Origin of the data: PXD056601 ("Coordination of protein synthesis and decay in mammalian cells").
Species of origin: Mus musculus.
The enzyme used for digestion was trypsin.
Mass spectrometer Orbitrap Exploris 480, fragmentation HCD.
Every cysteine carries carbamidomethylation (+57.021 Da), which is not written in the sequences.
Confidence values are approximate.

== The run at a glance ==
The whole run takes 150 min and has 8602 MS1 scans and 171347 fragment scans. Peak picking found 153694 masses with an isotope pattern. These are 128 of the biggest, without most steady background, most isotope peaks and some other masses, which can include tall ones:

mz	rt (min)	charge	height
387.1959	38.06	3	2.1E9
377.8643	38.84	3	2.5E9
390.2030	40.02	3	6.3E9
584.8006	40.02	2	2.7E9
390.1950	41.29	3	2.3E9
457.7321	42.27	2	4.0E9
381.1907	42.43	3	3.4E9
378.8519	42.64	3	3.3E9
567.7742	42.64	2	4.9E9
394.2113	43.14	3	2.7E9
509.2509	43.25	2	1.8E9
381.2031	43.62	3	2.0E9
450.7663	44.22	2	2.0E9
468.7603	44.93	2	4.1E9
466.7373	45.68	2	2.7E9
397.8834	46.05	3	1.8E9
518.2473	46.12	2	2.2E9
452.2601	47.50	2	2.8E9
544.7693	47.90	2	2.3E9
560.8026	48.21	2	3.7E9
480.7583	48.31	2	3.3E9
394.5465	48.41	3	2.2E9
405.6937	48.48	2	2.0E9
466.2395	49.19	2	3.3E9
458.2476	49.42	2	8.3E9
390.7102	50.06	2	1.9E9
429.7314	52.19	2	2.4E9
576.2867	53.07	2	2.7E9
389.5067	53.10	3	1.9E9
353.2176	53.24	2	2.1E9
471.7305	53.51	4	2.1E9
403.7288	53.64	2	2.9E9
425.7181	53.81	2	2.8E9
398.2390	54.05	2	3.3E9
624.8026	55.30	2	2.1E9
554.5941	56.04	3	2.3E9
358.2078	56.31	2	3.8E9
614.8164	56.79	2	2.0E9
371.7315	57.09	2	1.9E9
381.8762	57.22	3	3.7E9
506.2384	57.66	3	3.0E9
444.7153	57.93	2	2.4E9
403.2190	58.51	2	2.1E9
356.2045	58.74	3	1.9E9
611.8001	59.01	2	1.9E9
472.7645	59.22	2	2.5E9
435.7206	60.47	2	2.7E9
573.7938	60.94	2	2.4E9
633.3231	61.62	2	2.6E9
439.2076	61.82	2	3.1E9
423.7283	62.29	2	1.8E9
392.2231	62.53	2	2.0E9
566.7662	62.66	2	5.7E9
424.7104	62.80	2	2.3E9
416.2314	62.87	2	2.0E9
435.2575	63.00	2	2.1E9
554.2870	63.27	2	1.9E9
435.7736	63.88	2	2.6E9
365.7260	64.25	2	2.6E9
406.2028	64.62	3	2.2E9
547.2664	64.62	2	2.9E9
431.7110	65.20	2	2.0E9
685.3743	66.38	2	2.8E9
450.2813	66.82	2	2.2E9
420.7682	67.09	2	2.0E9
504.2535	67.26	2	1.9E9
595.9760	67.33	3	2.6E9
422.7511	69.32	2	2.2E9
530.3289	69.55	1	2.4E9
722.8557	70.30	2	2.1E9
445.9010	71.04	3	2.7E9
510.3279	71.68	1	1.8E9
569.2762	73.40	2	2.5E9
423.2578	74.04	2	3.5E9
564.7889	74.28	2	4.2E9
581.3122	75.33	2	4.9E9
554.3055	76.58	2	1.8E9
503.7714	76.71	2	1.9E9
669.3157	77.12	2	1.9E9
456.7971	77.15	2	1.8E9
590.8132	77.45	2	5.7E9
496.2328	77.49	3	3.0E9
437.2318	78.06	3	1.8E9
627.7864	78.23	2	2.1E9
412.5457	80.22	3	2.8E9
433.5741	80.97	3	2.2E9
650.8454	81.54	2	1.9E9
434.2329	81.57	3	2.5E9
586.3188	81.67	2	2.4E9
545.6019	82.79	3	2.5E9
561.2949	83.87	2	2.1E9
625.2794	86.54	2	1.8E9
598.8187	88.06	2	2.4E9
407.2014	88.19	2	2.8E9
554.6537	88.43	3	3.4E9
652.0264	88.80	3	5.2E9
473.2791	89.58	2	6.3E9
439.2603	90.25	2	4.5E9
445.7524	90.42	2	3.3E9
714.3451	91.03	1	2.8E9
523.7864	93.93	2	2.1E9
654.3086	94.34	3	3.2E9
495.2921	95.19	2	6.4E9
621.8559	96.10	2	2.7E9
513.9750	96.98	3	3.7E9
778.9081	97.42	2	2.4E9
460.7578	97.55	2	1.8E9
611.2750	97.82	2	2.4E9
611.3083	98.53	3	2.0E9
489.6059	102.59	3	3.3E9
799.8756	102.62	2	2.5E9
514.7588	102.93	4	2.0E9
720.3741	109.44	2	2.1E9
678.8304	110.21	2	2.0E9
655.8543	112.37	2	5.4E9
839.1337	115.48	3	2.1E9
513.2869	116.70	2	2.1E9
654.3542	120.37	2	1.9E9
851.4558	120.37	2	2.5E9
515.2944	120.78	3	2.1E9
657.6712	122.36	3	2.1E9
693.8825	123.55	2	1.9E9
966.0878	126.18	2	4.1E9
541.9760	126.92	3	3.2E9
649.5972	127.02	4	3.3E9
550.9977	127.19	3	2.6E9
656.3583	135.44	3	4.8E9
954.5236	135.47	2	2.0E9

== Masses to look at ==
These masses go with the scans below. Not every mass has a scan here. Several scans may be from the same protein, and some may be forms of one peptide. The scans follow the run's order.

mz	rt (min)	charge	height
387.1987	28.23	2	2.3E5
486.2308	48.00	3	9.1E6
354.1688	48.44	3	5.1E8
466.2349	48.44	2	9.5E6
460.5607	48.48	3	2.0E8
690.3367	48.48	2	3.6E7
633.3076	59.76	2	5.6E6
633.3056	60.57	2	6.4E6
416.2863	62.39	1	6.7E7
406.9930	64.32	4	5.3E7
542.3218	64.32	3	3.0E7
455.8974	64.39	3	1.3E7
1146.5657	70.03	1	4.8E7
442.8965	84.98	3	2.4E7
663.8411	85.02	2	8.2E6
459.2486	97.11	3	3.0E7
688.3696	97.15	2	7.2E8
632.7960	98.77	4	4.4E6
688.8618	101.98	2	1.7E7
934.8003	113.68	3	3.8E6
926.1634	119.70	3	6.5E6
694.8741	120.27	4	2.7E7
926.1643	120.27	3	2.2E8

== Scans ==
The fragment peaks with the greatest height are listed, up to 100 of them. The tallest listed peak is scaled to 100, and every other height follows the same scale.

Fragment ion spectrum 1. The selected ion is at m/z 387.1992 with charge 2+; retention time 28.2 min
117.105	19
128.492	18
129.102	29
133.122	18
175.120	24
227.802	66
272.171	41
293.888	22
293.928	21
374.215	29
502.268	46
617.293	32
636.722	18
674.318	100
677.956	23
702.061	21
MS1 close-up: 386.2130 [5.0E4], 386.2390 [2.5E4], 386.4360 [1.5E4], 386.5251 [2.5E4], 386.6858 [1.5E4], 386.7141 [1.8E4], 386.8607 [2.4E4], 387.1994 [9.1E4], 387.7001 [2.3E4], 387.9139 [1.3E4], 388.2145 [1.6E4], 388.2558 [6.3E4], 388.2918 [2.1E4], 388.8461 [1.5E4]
Assignments:
- a2, 129.102
- y1, 175.120
- y3, 374.215
- y4, 502.268
- y5, 617.293
- y6, 674.318
Proposed sequence: VGDQAQR, 95%

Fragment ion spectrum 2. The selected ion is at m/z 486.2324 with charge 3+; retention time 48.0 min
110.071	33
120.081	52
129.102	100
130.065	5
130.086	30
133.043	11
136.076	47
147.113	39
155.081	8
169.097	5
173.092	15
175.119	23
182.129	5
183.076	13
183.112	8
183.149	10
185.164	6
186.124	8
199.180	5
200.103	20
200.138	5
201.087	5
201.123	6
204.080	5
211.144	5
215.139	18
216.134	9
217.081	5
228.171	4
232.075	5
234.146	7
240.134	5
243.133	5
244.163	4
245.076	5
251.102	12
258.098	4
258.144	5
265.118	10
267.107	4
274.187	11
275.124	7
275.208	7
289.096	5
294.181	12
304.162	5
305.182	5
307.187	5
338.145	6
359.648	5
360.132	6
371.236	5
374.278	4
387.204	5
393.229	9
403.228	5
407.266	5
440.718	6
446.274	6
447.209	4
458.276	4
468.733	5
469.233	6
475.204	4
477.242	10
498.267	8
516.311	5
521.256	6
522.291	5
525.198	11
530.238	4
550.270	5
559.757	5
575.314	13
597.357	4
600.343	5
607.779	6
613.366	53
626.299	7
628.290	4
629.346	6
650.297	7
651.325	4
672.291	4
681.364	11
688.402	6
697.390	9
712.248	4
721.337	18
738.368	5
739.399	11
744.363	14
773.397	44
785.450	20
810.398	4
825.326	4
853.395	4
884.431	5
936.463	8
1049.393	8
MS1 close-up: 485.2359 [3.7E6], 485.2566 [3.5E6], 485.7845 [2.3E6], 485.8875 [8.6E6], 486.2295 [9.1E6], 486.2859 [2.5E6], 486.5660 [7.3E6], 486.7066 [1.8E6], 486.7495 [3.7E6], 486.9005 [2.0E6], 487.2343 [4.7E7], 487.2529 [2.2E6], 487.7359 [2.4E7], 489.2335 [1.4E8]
Assignments:
- y1-H2O, 129.102
- y1-NH3, 130.086
- imm(Y), 136.076
- y1, 147.113
- a2, 215.139
- y2-H2O, 216.134
- y2, 234.146
- b2, 243.133
- y3, 305.182
- y9++, 468.733
- y9++ isotope, 469.233
- y5, 521.256
- y10++, 550.270
- y11++, 607.779
- y6, 650.297
- y12++, 672.291
- y7, 721.337
- y9, 936.463
Proposed sequence: LEDYSKAESEASK, 99%
Looks chimeric with: AQCPIVER, charge 2, m/z 486.75; its peaks: y1 175.119, b2 200.103, y2 304.162, b3 360.132, y3 403.228, y4 516.311, y5 613.366, y6 773.397

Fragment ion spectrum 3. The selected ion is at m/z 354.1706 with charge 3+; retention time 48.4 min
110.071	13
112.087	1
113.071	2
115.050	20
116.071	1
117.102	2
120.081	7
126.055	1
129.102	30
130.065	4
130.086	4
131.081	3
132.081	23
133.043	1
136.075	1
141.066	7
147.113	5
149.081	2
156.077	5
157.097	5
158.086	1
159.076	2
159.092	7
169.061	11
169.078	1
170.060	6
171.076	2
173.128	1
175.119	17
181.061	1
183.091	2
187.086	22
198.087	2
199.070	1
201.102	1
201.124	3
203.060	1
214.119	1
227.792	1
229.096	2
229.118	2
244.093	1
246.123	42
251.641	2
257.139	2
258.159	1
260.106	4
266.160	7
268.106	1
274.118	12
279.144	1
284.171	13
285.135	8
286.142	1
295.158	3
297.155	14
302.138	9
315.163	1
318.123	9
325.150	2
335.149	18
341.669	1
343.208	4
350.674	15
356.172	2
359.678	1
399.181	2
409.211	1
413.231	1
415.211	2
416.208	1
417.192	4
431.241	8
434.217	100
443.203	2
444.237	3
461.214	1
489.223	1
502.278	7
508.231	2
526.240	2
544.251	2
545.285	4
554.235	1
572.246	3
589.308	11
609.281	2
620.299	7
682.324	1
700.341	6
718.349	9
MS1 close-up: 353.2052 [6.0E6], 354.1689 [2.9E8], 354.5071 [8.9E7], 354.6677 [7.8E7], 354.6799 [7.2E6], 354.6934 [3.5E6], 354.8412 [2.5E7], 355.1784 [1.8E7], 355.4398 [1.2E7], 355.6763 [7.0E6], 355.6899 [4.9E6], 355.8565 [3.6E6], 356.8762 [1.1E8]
Assignments:
- imm(H), 110.071
- imm(F), 120.081
- y1-H2O, 129.102
- y1-NH3, 130.086
- y1, 147.113
- a2, 159.076
- b2-H2O, 169.061
- internal-GGV, 214.119
- b3, 244.093
- y4++, 251.641
- y2-H2O, 266.160
- y2, 284.171
- y5++, 295.158
- b4-H2O, 325.150
- y6-H2O++, 350.674
- internal-AFH, 356.172
- y6++, 359.678
- y7++, 409.211
- y3-H2O, 413.231
- y3, 431.241
- internal-SAFH, 443.203
- y4, 502.278
- y5, 589.308
- y6-H2O, 700.341
- y6, 718.349
Proposed sequence: EGGVESAFHK, 90%

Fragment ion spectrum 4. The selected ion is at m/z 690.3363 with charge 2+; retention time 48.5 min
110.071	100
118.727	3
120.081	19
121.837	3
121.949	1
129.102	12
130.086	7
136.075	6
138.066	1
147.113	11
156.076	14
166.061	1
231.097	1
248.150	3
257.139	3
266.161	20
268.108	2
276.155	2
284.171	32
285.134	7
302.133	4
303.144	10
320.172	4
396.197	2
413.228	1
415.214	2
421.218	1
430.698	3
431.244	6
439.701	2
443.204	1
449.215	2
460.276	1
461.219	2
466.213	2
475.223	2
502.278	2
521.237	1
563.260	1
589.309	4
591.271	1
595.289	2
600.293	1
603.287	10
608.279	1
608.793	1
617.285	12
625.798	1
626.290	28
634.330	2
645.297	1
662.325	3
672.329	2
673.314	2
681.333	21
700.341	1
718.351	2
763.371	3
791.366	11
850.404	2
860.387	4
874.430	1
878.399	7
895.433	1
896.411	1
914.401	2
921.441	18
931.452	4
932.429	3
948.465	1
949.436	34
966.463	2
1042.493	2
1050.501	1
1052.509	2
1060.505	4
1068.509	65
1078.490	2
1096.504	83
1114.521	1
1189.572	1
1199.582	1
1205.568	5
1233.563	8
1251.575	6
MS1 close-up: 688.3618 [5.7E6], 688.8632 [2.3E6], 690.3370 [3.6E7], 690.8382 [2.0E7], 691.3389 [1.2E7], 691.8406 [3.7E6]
Relative to scan 3, the neutral mass is about 319.17 Da heavier. Shared peaks include scan 3's y1, y2, y3, y4, y5 and y6. Moved by the same mass: that scan's b3 to 563.260 (b5 here).
Assignments:
- imm(H), 110.071
- imm(F), 120.081
- y1-H2O, 129.102
- y1-NH3, 130.086
- imm(Y), 136.075
- y1, 147.113
- internal-FH-CO, 257.139
- y2-H2O, 266.161
- y2, 284.171
- internal-FH, 285.134
- b2-NH3, 303.144
- b2, 320.172
- y3-H2O, 413.228
- a3, 421.218
- b8-H2O++, 430.698
- y3, 431.244
- b8++, 439.701
- internal-SAFH, 443.204
- b3, 449.215
- b9-H2O++, 466.213
- b9++, 475.223
- y4, 502.278
- b5, 563.260
- y5, 589.309
- y11-NH3++, 600.293
- b11-H2O++, 608.279
- b11++, 617.285
- a6, 634.330
- b6-NH3, 645.297
- b6, 662.325
- precursor-H2O++, 681.333
- y6-H2O, 700.341
- y6, 718.351
- a7, 763.371
- b7, 791.366
- a8, 850.404
- b8-H2O, 860.387
- b8, 878.399
- a9, 921.441
- b9, 949.436
- y10-H2O, 1042.493
- y10, 1060.505
- a10, 1068.509
- b10-H2O, 1078.490
- b10, 1096.504
- y11-NH3, 1199.582
- a11, 1205.568
- b11, 1233.563
Proposed sequence: YREGGVESAFHK, 99%

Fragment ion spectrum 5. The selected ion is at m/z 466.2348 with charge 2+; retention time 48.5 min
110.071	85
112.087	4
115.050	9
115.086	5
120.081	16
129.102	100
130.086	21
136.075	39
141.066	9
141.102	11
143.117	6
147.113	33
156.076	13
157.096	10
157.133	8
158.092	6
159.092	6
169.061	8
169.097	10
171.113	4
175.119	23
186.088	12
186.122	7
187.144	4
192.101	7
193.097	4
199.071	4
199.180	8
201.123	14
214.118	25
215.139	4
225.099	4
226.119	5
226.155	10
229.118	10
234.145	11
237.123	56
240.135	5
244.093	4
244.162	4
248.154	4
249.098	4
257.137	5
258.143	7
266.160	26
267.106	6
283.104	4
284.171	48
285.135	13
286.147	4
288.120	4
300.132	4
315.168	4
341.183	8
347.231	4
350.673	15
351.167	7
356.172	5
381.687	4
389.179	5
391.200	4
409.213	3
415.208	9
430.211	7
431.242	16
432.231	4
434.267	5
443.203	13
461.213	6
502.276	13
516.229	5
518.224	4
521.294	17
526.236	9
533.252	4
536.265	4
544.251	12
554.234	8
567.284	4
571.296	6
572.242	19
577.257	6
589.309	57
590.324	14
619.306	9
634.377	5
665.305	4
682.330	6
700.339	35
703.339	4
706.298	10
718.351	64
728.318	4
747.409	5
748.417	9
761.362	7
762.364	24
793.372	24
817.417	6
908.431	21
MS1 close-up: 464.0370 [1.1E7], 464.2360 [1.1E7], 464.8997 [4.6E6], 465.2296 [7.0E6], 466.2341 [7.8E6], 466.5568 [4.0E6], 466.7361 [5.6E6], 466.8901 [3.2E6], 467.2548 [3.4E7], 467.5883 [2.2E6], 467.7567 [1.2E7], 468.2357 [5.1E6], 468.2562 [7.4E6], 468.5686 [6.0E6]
Compared with scan 3, the neutral mass is about 129.03 Da lighter. The two peak together, so the shorter may have broken off the longer in the ion source. Recurring here: scan 3's y1, y2, y3, y4, y5, y6 and y7++.
Assignments:
- imm(H), 110.071
- b2, 115.050
- imm(F), 120.081
- y1-H2O, 129.102
- y1-NH3, 130.086
- y1, 147.113
- a3, 186.122
- b3, 214.118
- y2-H2O, 266.160
- y2, 284.171
- internal-ESA, 288.120
- y6-H2O++, 350.673
- y6-NH3++, 351.167
- internal-AFH, 356.172
- y7++, 409.213
- y3, 431.242
- internal-SAFH, 443.203
- y4, 502.276
- y5-H2O, 571.296
- y5, 589.309
- y6-H2O, 700.339
- y6, 718.351
- y7, 817.417
Proposed sequence: GGVESAFHK, 99%

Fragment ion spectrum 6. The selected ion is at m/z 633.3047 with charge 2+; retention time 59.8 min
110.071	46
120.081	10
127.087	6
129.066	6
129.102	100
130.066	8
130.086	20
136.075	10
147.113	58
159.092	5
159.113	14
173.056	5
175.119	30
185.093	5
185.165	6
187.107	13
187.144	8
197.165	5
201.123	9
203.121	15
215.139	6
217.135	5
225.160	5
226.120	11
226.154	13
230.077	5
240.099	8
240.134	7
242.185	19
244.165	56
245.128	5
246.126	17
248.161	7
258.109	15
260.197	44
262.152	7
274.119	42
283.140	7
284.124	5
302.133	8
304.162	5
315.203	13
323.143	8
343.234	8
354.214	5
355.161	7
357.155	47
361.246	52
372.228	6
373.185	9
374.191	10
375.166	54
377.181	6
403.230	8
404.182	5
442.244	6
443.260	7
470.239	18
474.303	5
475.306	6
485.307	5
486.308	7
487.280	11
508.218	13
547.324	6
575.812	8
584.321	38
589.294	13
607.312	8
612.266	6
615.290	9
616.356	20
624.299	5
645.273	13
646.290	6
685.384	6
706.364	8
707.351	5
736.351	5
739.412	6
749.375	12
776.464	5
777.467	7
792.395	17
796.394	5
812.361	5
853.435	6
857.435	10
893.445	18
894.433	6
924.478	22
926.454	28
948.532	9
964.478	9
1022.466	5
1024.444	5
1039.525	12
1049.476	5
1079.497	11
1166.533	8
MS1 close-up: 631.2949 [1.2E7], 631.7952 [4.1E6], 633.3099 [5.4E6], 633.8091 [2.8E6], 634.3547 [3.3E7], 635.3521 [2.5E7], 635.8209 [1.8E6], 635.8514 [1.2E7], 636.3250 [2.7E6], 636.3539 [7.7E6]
Assignments:
- y1-H2O, 129.102
- y1-NH3, 130.086
- y1, 147.113
- a2, 159.113
- b2, 187.107
- y2, 248.161
- b3-H2O, 284.124
- b3, 302.133
- y3-H2O, 343.234
- b4-H2O, 355.161
- y3, 361.246
- y5-H2O, 589.294
- y5, 607.312
- precursor-H2O++, 624.299
- y7, 792.395
- y8, 893.445
- y9, 964.478
- y10, 1079.497
- y11, 1166.533
Proposed sequence: VSDATGQMN[Deamidated]LTK, 95%

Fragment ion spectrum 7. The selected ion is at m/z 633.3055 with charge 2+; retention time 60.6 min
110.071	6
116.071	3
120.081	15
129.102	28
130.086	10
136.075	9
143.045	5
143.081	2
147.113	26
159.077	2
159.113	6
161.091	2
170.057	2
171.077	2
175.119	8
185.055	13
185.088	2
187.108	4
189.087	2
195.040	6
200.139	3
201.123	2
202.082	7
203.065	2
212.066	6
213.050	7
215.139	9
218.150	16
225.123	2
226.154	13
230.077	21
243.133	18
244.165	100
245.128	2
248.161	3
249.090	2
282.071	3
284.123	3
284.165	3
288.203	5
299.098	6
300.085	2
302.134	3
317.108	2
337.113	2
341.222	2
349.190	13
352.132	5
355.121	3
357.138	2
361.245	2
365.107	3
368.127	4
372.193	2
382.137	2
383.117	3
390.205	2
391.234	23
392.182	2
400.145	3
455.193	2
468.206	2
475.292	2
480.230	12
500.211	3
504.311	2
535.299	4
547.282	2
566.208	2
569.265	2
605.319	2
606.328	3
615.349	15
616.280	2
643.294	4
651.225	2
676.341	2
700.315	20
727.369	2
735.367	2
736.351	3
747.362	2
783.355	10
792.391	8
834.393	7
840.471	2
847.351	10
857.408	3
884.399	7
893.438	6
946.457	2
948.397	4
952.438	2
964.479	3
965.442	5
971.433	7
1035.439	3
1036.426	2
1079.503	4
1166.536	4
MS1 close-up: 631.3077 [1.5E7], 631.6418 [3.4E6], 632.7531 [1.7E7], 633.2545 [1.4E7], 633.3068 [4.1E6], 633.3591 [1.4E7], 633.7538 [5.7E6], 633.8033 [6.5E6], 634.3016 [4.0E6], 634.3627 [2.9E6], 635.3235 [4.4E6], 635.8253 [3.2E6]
The same precursor as scan 6. A modification may sit on another residue here, which would move the fragments between the two sites. Shared peaks include scan 6's y1, y2, y3, y7, y8, y9, y10 and y11.
Assignments:
- y1-H2O, 129.102
- y1-NH3, 130.086
- y1, 147.113
- a2, 159.113
- b2, 187.108
- y2, 248.161
- b3-H2O, 284.123
- b3, 302.134
- y3, 361.245
- y4, 475.292
- y5, 606.328
- y6, 735.367
- y7, 792.391
- y8, 893.438
- y9-H2O, 946.457
- y9, 964.479
- y10, 1079.503
- y11, 1166.536
Proposed sequence: VSDATGQ[Deamidated]MNLTK, 90%

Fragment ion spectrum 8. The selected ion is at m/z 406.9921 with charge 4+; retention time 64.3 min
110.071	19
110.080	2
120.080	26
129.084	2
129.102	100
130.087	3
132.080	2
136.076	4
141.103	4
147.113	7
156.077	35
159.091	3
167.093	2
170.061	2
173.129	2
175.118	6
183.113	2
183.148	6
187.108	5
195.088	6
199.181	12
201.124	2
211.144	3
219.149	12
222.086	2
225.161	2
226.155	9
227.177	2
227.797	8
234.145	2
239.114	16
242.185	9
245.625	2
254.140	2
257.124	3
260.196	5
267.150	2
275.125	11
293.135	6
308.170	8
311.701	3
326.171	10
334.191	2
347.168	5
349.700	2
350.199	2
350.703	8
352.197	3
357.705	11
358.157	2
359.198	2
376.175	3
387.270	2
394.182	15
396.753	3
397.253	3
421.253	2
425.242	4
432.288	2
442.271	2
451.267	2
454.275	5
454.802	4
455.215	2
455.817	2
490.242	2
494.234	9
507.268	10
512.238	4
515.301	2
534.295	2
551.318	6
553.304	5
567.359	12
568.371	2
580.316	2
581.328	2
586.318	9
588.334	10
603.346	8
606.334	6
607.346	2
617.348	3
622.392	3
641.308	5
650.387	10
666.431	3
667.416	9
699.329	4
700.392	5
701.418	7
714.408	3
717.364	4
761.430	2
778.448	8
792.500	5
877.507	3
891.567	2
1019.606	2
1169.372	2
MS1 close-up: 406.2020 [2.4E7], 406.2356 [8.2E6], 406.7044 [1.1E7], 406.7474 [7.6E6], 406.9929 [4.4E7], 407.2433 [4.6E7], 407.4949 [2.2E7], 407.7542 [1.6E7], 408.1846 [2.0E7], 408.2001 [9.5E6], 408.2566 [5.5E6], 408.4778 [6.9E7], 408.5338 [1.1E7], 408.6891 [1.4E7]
Assignments:
- imm(H), 110.071
- y1, 156.077
- b2-NH3, 225.161
- b2, 242.185
- y4++, 254.140
- y2-H2O, 275.125
- y2, 293.135
- internal-PID, 326.171
- internal-ITH, 352.197
- y3-H2O, 376.175
- y3, 394.182
- b7++, 396.753
- internal-PIDV, 425.242
- internal-VITH, 451.267
- y4, 507.268
- internal-PKPID, 551.318
- y5, 606.334
- internal-PKPIDV, 650.387
- y6-NH3, 717.364
- b7, 792.500
- b8, 891.567
Proposed sequence: LKPKPIDVQVITHH, 98%

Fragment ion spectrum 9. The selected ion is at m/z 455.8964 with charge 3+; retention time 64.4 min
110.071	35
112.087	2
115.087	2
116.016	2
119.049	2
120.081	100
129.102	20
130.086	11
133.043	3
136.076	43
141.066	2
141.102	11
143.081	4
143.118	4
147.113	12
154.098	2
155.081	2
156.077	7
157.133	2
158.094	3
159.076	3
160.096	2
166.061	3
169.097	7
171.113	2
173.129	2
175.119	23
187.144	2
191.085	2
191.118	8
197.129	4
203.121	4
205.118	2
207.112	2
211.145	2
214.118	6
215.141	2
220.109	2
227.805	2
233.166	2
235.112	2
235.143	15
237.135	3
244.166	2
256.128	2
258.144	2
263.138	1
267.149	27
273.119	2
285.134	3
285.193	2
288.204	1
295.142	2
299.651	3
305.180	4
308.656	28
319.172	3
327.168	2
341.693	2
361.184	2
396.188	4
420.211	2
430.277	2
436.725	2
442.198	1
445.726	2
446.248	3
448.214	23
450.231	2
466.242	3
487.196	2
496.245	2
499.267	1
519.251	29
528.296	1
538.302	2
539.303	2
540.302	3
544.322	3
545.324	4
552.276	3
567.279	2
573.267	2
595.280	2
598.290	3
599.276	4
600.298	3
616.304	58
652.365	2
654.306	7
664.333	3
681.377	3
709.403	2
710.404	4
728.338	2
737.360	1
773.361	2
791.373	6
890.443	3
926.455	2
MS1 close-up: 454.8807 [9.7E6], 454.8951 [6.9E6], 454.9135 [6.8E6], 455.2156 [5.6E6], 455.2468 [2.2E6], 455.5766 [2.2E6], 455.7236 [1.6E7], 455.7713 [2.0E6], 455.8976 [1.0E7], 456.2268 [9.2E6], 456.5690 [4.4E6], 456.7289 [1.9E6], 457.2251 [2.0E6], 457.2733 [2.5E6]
Assignments:
- imm(H), 110.071
- imm(F), 120.081
- y1-H2O, 129.102
- y1-NH3, 130.086
- imm(Y), 136.076
- y1, 147.113
- internal-VGG, 214.118
- a2, 235.143
- b2, 263.138
- y3, 305.180
- y7++, 396.188
- y4, 420.211
- y8-H2O++, 436.725
- y8++, 445.726
- precursor-NH3+++, 450.231
- internal-HSFD, 487.196
- y11++, 552.276
- y5, 567.279
- y6, 654.306
- y7-H2O, 773.361
- y7, 791.373
- y8, 890.443
Proposed sequence: YVGGVVHSFDGTK, 99%
Looks chimeric with: FFPASADR, charge 2, m/z 455.72; its peaks: y1 175.119, b2 295.142, y3 361.184, y4 448.214, y5 519.251, y6 616.304

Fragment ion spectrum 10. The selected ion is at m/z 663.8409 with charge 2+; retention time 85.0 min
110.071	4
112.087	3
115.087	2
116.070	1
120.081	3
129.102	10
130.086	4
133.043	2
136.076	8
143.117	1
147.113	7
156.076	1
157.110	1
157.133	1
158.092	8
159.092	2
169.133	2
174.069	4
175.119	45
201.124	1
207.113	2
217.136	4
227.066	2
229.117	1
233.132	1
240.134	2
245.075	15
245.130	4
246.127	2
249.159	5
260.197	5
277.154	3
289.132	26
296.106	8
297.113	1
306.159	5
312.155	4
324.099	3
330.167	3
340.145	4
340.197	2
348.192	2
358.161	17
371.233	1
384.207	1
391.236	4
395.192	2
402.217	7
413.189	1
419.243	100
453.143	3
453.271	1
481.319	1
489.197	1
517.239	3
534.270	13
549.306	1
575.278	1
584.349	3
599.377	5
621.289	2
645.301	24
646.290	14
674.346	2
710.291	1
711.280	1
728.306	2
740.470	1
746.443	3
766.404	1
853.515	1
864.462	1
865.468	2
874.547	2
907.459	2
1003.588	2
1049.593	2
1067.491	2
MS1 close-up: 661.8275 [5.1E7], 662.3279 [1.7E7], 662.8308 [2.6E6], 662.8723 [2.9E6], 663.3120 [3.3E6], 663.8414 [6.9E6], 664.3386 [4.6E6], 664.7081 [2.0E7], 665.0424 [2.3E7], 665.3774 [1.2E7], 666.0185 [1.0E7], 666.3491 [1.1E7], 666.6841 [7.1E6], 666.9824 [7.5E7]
Assignments:
- imm(F), 120.081
- y1-H2O, 129.102
- y1-NH3, 130.086
- a1, 133.043
- imm(Y), 136.076
- y1, 147.113
- y2, 260.197
- a2, 296.106
- b2, 324.099
- y3-H2O, 371.233
- b6++, 413.189
- b3, 453.143
- y5, 599.377
- b5-H2O, 710.291
- b5-NH3, 711.280
- b5, 728.306
- y6, 746.443
- y7, 874.547
- y8, 1003.588
- b8, 1067.491
Proposed sequence: CYEKFPLELK, 90%

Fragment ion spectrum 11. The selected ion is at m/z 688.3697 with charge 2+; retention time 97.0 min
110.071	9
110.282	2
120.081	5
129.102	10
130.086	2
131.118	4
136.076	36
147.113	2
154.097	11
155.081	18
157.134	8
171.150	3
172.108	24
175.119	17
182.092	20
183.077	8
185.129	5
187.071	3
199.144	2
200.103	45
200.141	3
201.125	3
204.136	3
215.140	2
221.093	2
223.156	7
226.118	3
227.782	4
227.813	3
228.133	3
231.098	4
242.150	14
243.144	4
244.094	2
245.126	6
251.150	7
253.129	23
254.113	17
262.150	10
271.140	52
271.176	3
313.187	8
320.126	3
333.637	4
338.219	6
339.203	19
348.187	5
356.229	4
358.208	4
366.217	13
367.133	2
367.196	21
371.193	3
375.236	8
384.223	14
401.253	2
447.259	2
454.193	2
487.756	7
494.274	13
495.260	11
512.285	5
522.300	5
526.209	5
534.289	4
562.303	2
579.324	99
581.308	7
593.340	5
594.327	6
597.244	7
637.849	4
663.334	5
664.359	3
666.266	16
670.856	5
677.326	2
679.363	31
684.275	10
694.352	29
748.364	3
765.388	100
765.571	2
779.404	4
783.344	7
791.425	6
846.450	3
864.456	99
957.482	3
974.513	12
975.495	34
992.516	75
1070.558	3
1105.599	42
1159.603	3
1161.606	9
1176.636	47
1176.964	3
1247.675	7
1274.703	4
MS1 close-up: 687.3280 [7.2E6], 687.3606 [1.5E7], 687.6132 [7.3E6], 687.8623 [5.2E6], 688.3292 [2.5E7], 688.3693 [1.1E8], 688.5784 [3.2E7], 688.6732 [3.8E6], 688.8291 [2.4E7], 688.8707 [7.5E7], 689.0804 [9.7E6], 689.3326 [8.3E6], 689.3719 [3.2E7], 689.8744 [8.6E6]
Assignments:
- imm(F), 120.081
- internal-AL-CO, 157.134
- a2, 172.108
- y1, 175.119
- b2-H2O, 182.092
- b2-NH3, 183.077
- internal-AL, 185.129
- internal-AD, 187.071
- b2, 200.103
- internal-QV-CO, 200.141
- internal-IS, 201.125
- internal-QV, 228.133
- internal-LQ, 242.150
- a3, 243.144
- internal-ADG, 244.094
- y2-NH3, 245.126
- b3-H2O, 253.129
- b3-NH3, 254.113
- y2, 262.150
- b3, 271.140
- internal-ALQ, 313.187
- internal-DGF, 320.126
- a4, 356.229
- y3-NH3, 358.208
- b4-H2O, 366.217
- b4-NH3, 367.196
- y3, 375.236
- b4, 384.223
- y9-H2O++, 487.756
- b5-H2O, 494.274
- b5-NH3, 495.260
- b5, 512.285
- y4, 522.300
- y5-NH3, 562.303
- y5, 579.324
- b6-H2O, 593.340
- b6-NH3, 594.327
- y6-NH3, 677.326
- precursor-H2O++, 679.363
- y6, 694.352
- y7-NH3, 748.364
- y7, 765.388
- b8-H2O, 779.404
- y8-H2O, 846.450
- y8, 864.456
- y9-H2O, 974.513
- y9-NH3, 975.495
- y9, 992.516
- y10, 1105.599
- y11-NH3, 1159.603
- y11, 1176.636
- y12, 1247.675
Proposed sequence: QAALQVADGFISR, 99%
Looks chimeric with: HIDCASVYGNETEIGEALKESVGSGK, charge 4, m/z 688.33; its peaks: y1 147.113, y2 204.136, b2 251.150, y4 348.187, y5 447.259, b4 526.209, y6 534.289, b5 597.244, y7 663.334, b6 684.275, b7 783.344, y8 791.425, y12 1161.606

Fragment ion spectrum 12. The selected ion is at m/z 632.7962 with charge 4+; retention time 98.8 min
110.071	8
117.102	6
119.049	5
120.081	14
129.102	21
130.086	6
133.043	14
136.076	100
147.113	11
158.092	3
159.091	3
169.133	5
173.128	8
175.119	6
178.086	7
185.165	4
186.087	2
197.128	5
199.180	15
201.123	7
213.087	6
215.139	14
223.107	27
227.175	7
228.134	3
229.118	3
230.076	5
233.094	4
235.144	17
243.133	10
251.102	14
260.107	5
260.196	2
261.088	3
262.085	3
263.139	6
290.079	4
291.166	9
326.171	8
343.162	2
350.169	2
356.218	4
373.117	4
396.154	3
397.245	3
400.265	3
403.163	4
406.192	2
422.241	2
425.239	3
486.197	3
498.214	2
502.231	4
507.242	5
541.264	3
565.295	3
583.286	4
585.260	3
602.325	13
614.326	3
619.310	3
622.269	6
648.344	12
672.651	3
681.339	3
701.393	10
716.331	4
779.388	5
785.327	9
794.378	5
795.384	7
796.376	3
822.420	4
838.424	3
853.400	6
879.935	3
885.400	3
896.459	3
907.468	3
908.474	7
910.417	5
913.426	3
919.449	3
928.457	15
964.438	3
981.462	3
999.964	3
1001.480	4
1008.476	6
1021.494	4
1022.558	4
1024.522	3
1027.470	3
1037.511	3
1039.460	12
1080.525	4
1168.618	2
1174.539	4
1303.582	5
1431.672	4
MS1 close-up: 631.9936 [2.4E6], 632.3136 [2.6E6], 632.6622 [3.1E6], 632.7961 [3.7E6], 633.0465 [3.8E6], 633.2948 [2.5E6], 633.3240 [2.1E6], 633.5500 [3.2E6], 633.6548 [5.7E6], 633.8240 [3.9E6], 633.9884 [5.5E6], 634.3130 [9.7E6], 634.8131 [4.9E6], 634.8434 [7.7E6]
Assignments:
- imm(F), 120.081
- y1-H2O, 129.102
- y1-NH3, 130.086
- imm(C(cam)), 133.043
- imm(Y), 136.076
- y1, 147.113
- internal-DL-CO, 201.123
- internal-PD, 213.087
- a2, 223.107
- internal-DL, 229.118
- b2-H2O, 233.094
- internal-YV-CO, 235.144
- b2, 251.102
- internal-VC, 260.107
- internal-YV, 263.139
- y3, 291.166
- internal-PDL, 326.171
- y9+++, 343.162
- internal-SYV, 350.169
- internal-CPD, 373.117
- b3-H2O, 396.154
- y4, 406.192
- internal-PDLV, 425.239
- y5, 507.242
- y16+++, 619.310
- y6, 622.269
- y17+++, 672.651
- y7, 785.327
- y14++, 822.420
- y15++, 879.935
- y8, 913.426
- y16-H2O++, 919.449
- y16++, 928.457
- y17-NH3++, 999.964
- y17++, 1008.476
- y9, 1027.470
- y10, 1174.539
- y11, 1303.582
- y12, 1431.672
Proposed sequence: YSYVCPDLVKEFNKYDTDGSK, 99%

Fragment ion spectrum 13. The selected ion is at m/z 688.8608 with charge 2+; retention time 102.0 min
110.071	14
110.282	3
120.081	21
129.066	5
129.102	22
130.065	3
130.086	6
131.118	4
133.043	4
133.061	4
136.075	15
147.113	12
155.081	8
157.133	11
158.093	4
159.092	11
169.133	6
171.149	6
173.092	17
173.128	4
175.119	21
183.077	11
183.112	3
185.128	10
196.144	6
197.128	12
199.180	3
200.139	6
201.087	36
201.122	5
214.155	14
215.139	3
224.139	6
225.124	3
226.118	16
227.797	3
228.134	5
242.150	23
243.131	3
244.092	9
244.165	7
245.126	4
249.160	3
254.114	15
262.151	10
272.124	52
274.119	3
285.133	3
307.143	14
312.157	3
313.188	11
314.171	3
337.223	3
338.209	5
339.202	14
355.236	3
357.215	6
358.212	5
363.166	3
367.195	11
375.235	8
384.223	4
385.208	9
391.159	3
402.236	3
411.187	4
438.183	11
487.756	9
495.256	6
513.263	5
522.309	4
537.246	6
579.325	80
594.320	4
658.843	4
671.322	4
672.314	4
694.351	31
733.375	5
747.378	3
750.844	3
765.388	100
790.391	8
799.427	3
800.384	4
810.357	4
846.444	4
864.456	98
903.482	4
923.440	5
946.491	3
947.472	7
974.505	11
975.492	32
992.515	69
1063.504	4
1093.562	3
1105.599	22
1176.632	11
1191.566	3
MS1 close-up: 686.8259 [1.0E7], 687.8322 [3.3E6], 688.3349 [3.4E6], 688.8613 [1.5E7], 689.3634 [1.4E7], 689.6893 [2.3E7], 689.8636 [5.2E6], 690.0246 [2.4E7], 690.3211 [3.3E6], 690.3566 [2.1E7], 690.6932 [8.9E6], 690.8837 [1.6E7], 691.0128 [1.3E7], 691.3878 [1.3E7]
Compared with scan 11, the neutral mass is about 0.98 Da heavier. Recurring here: scan 11's y3, y5, y6, y7, y8, y9, y10 and y11. Shifted by that mass: scan 11's b2 to 201.087, b3 to 272.124, b4 to 385.208, b5 to 513.263.
Assignments:
- imm(F), 120.081
- internal-AL-CO, 157.133
- y1-NH3, 158.093
- a2, 173.092
- internal-IS-CO, 173.128
- y1, 175.119
- b2-H2O, 183.077
- internal-IS-H2O, 183.112
- internal-AL, 185.128
- internal-QV-CO, 200.139
- b2, 201.087
- internal-IS, 201.122
- internal-LQ-CO, 214.155
- internal-QV, 228.134
- internal-LQ, 242.150
- internal-ADG, 244.092
- y2-NH3, 245.126
- b3-H2O, 254.114
- y2, 262.151
- b3, 272.124
- internal-ALQ, 313.188
- a4, 357.215
- y3-NH3, 358.212
- b4-H2O, 367.195
- y3, 375.235
- internal-AALQ, 384.223
- b4, 385.208
- internal-ADGF, 391.159
- y9-H2O++, 487.756
- b5-H2O, 495.256
- b5, 513.263
- y5, 579.325
- b6-H2O, 594.320
- y6, 694.351
- y7-H2O, 747.378
- y7, 765.388
- y8-H2O, 846.444
- y8, 864.456
- y9-H2O, 974.505
- y9-NH3, 975.492
- y9, 992.515
- y10, 1105.599
- y11, 1176.632
Proposed sequence: Q[Deamidated]AALQVADGFISR, 99%

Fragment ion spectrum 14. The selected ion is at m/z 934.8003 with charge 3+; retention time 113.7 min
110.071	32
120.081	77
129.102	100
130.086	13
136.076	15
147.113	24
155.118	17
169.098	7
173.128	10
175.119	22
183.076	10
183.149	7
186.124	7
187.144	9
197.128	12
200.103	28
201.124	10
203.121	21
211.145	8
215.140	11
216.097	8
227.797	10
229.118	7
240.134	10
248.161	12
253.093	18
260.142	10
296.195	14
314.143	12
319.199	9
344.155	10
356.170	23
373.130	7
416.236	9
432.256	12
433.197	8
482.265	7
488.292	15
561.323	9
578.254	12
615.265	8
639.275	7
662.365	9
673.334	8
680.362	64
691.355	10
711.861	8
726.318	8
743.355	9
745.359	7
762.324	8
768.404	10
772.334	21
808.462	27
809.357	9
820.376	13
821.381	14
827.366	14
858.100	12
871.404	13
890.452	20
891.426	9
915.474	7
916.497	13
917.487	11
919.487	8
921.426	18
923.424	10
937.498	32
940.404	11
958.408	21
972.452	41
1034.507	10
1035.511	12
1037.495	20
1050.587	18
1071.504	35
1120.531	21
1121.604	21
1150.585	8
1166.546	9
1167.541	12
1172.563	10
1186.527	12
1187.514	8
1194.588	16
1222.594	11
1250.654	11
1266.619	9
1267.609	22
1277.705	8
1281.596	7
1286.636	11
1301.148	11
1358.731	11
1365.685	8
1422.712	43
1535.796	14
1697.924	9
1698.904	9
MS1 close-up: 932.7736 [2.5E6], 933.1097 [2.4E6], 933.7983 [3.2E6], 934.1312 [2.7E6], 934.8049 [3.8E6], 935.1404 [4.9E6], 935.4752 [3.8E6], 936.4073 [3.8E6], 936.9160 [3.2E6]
Assignments:
- imm(F), 120.081
- y1-H2O, 129.102
- y1-NH3, 130.086
- imm(Y), 136.076
- y1, 147.113
- b4-NH3++, 200.103
- a2, 203.121
- y2, 248.161
- y3, 319.199
- b4, 416.236
- y4, 482.265
- y10++, 561.323
- y6, 680.362
- y13++, 711.861
- b7, 745.359
- y14++, 768.404
- y7, 808.462
- y23+++, 858.100
- y16++, 915.474
- y8-H2O, 919.487
- y8, 937.498
- y9, 1050.587
- b10, 1120.531
- y10, 1121.604
- y22++, 1222.594
- y11, 1250.654
- b11, 1267.609
- y23++, 1286.636
- y12, 1365.685
- y13, 1422.712
- y14, 1535.796
Proposed sequence: VMKGVDDLDFFIGDEAIEKPTYATK, 99%

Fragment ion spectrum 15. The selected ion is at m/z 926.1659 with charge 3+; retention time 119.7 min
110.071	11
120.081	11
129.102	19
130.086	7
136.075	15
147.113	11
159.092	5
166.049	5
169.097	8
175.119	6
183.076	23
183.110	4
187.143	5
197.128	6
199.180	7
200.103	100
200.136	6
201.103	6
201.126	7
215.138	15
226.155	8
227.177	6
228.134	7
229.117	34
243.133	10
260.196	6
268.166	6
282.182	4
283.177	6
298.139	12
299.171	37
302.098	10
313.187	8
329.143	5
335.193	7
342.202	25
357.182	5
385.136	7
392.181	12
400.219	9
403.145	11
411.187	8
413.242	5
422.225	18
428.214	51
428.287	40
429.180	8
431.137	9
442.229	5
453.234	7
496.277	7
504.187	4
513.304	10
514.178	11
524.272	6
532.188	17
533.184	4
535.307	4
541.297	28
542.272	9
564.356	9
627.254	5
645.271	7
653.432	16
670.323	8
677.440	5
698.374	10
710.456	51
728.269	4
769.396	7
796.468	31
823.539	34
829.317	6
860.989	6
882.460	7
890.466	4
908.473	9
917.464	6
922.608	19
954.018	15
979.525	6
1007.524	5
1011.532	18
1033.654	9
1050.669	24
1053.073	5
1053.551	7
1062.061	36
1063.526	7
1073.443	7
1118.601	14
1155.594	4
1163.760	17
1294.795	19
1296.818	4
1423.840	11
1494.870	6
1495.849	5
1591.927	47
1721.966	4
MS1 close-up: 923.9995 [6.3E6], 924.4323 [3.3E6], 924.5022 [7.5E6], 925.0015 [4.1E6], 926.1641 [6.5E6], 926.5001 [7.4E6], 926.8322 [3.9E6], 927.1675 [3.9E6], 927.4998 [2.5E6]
Assignments:
- y1-H2O, 129.102
- y1-NH3, 130.086
- y1, 147.113
- internal-PA, 169.097
- b2-NH3, 183.076
- internal-IT-CO, 187.143
- internal-IT-H2O, 197.128
- internal-II-CO, 199.180
- b2, 200.103
- internal-IT, 215.138
- internal-PK, 226.155
- internal-II, 227.177
- internal-QV, 228.134
- internal-VE, 229.117
- internal-EI, 243.133
- y2, 260.196
- internal-LGP, 268.166
- internal-PAL, 282.182
- internal-GPK, 283.177
- internal-EPA, 298.139
- b3, 299.171
- internal-DGE, 302.098
- internal-VEI, 342.202
- a4, 400.219
- internal-TDGE, 403.145
- b4-NH3, 411.187
- b4, 428.214
- y4, 428.287
- internal-PAEM, 429.180
- a5, 513.304
- b5-NH3, 524.272
- b5, 541.297
- y6, 653.432
- internal-PAEMIQ, 670.323
- y7, 710.456
- y15++, 796.468
- y8, 823.539
- y16++, 860.989
- y9, 922.608
- y18++, 954.018
- y19++, 1011.532
- y10, 1050.669
- y20-NH3++, 1053.551
- y20++, 1062.061
- y21++, 1118.601
- y11, 1163.760
- y12, 1294.795
- y13, 1423.840
- y14, 1494.870
- y15, 1591.927
Proposed sequence: AQVEIITDGEEPAEMIQVLGPKPALK, 99%

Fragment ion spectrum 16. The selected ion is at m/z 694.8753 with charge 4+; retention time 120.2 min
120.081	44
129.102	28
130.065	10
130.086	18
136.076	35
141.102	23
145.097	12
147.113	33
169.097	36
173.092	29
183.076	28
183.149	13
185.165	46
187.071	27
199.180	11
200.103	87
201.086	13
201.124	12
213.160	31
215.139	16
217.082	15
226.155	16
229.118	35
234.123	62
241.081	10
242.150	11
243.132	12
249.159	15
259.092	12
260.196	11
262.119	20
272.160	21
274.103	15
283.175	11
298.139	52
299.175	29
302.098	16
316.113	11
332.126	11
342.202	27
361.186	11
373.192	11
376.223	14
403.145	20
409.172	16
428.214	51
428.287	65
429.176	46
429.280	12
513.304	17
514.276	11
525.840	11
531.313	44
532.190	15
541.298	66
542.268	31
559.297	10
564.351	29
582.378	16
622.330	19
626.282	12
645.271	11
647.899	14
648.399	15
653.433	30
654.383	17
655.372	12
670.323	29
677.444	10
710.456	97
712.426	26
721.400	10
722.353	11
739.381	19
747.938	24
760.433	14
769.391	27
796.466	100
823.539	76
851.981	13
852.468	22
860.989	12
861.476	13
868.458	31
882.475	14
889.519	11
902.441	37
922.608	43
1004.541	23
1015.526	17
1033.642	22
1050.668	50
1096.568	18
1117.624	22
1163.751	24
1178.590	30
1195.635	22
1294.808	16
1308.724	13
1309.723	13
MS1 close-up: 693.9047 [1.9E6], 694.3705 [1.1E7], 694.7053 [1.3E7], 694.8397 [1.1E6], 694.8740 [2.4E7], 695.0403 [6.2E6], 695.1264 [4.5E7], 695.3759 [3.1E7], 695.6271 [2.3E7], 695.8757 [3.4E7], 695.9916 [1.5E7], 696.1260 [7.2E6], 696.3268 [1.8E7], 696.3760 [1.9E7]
The same neutral mass as scan 15, in a different charge state. Shared peaks include that scan's y6, y7, y8, y9, y10, y11, y15++ and y16++.
Assignments:
- y1-H2O, 129.102
- y1-NH3, 130.086
- internal-PA-CO, 141.102
- y1, 147.113
- internal-PA, 169.097
- internal-AE-CO, 173.092
- b2-NH3, 183.076
- internal-VL-CO, 185.165
- internal-GE, 187.071
- b2, 200.103
- internal-AE, 201.086
- internal-VE-CO, 201.124
- internal-VL, 213.160
- internal-IT, 215.139
- internal-TD, 217.082
- internal-PK, 226.155
- internal-VE, 229.118
- internal-EE-H2O, 241.081
- internal-IQ, 242.150
- internal-EI, 243.132
- internal-EE, 259.092
- y2, 260.196
- internal-TDG, 274.103
- internal-GPK, 283.175
- internal-EPA, 298.139
- b3, 299.175
- internal-DGE, 302.098
- internal-GEE, 316.113
- internal-AEM, 332.126
- internal-VEI, 342.202
- internal-MIQ, 373.192
- internal-TDGE, 403.145
- b4, 428.214
- y4, 428.287
- a5, 513.304
- y10++, 525.840
- y15+++, 531.313
- b5, 541.298
- internal-PAEMI, 542.268
- y11++, 582.378
- y12++, 647.899
- y12++ isotope, 648.399
- y6, 653.433
- b6, 654.383
- internal-PAEMIQ, 670.323
- y7, 710.456
- y13++, 712.426
- y14++, 747.938
- y15++, 796.466
- y8, 823.539
- y16-H2O++, 851.981
- y16-NH3++, 852.468
- y16++, 860.989
- y9, 922.608
- y10-NH3, 1033.642
- y10, 1050.668
- y11, 1163.751
Proposed sequence: AQVEIITDGEEPAEMIQVLGPKPALK, 99%
Looks chimeric with: NFVDSPIIVDIPKDAFYK, charge 3, m/z 694.37; its peaks: b2 262.119, b3 361.186, y7 868.458, y9 1096.568, y10 1195.635, y11 1308.724

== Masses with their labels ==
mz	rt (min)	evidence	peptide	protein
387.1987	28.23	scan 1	VGDQAQR	Actr3
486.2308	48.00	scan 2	LEDYSKAESEASK	Unc45a
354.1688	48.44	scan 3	EGGVESAFHK	Capg
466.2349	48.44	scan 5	GGVESAFHK	Capg
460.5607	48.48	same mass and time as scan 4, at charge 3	YREGGVESAFHK	Capg
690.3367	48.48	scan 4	YREGGVESAFHK	Capg
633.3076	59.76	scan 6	VSDATGQMN[Deamidated]LTK	Capg
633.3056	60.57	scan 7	VSDATGQ[Deamidated]MNLTK	Capg
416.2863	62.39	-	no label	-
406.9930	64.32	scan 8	LKPKPIDVQVITHH	Actr3
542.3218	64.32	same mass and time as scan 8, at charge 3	LKPKPIDVQVITHH	Actr3
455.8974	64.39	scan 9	YVGGVVHSFDGTK	Tatdn1
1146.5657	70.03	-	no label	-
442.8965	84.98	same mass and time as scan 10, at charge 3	CYEKFPLELK	Lims1
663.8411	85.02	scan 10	CYEKFPLELK	Lims1
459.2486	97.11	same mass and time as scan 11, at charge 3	QAALQVADGFISR	Capg
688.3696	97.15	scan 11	QAALQVADGFISR	Capg
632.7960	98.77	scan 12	YSYVCPDLVKEFNKYDTDGSK	Actr3
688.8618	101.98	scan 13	Q[Deamidated]AALQVADGFISR	Capg
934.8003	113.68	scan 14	VMKGVDDLDFFIGDEAIEKPTYATK	Actr3
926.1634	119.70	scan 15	AQVEIITDGEEPAEMIQVLGPKPALK	Capg
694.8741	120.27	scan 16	AQVEIITDGEEPAEMIQVLGPKPALK	Capg
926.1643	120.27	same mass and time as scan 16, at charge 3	AQVEIITDGEEPAEMIQVLGPKPALK	Capg

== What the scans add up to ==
- Scans 1, 8, 12 and 14: 4 peptides of Actin-related protein 3 (Actr3, Q99JY9). These scans cover residues 43-49, 51-75, 231-251 and 358-371 of its 418 residues.
- Scans 3, 4, 5, 6, 7, 11, 13, 15 and 16: 6 peptides of Macrophage-capping protein (Capg, P24452). These scans cover residues 117-128, 208-233, 258-269 and 311-323 of its 352 residues.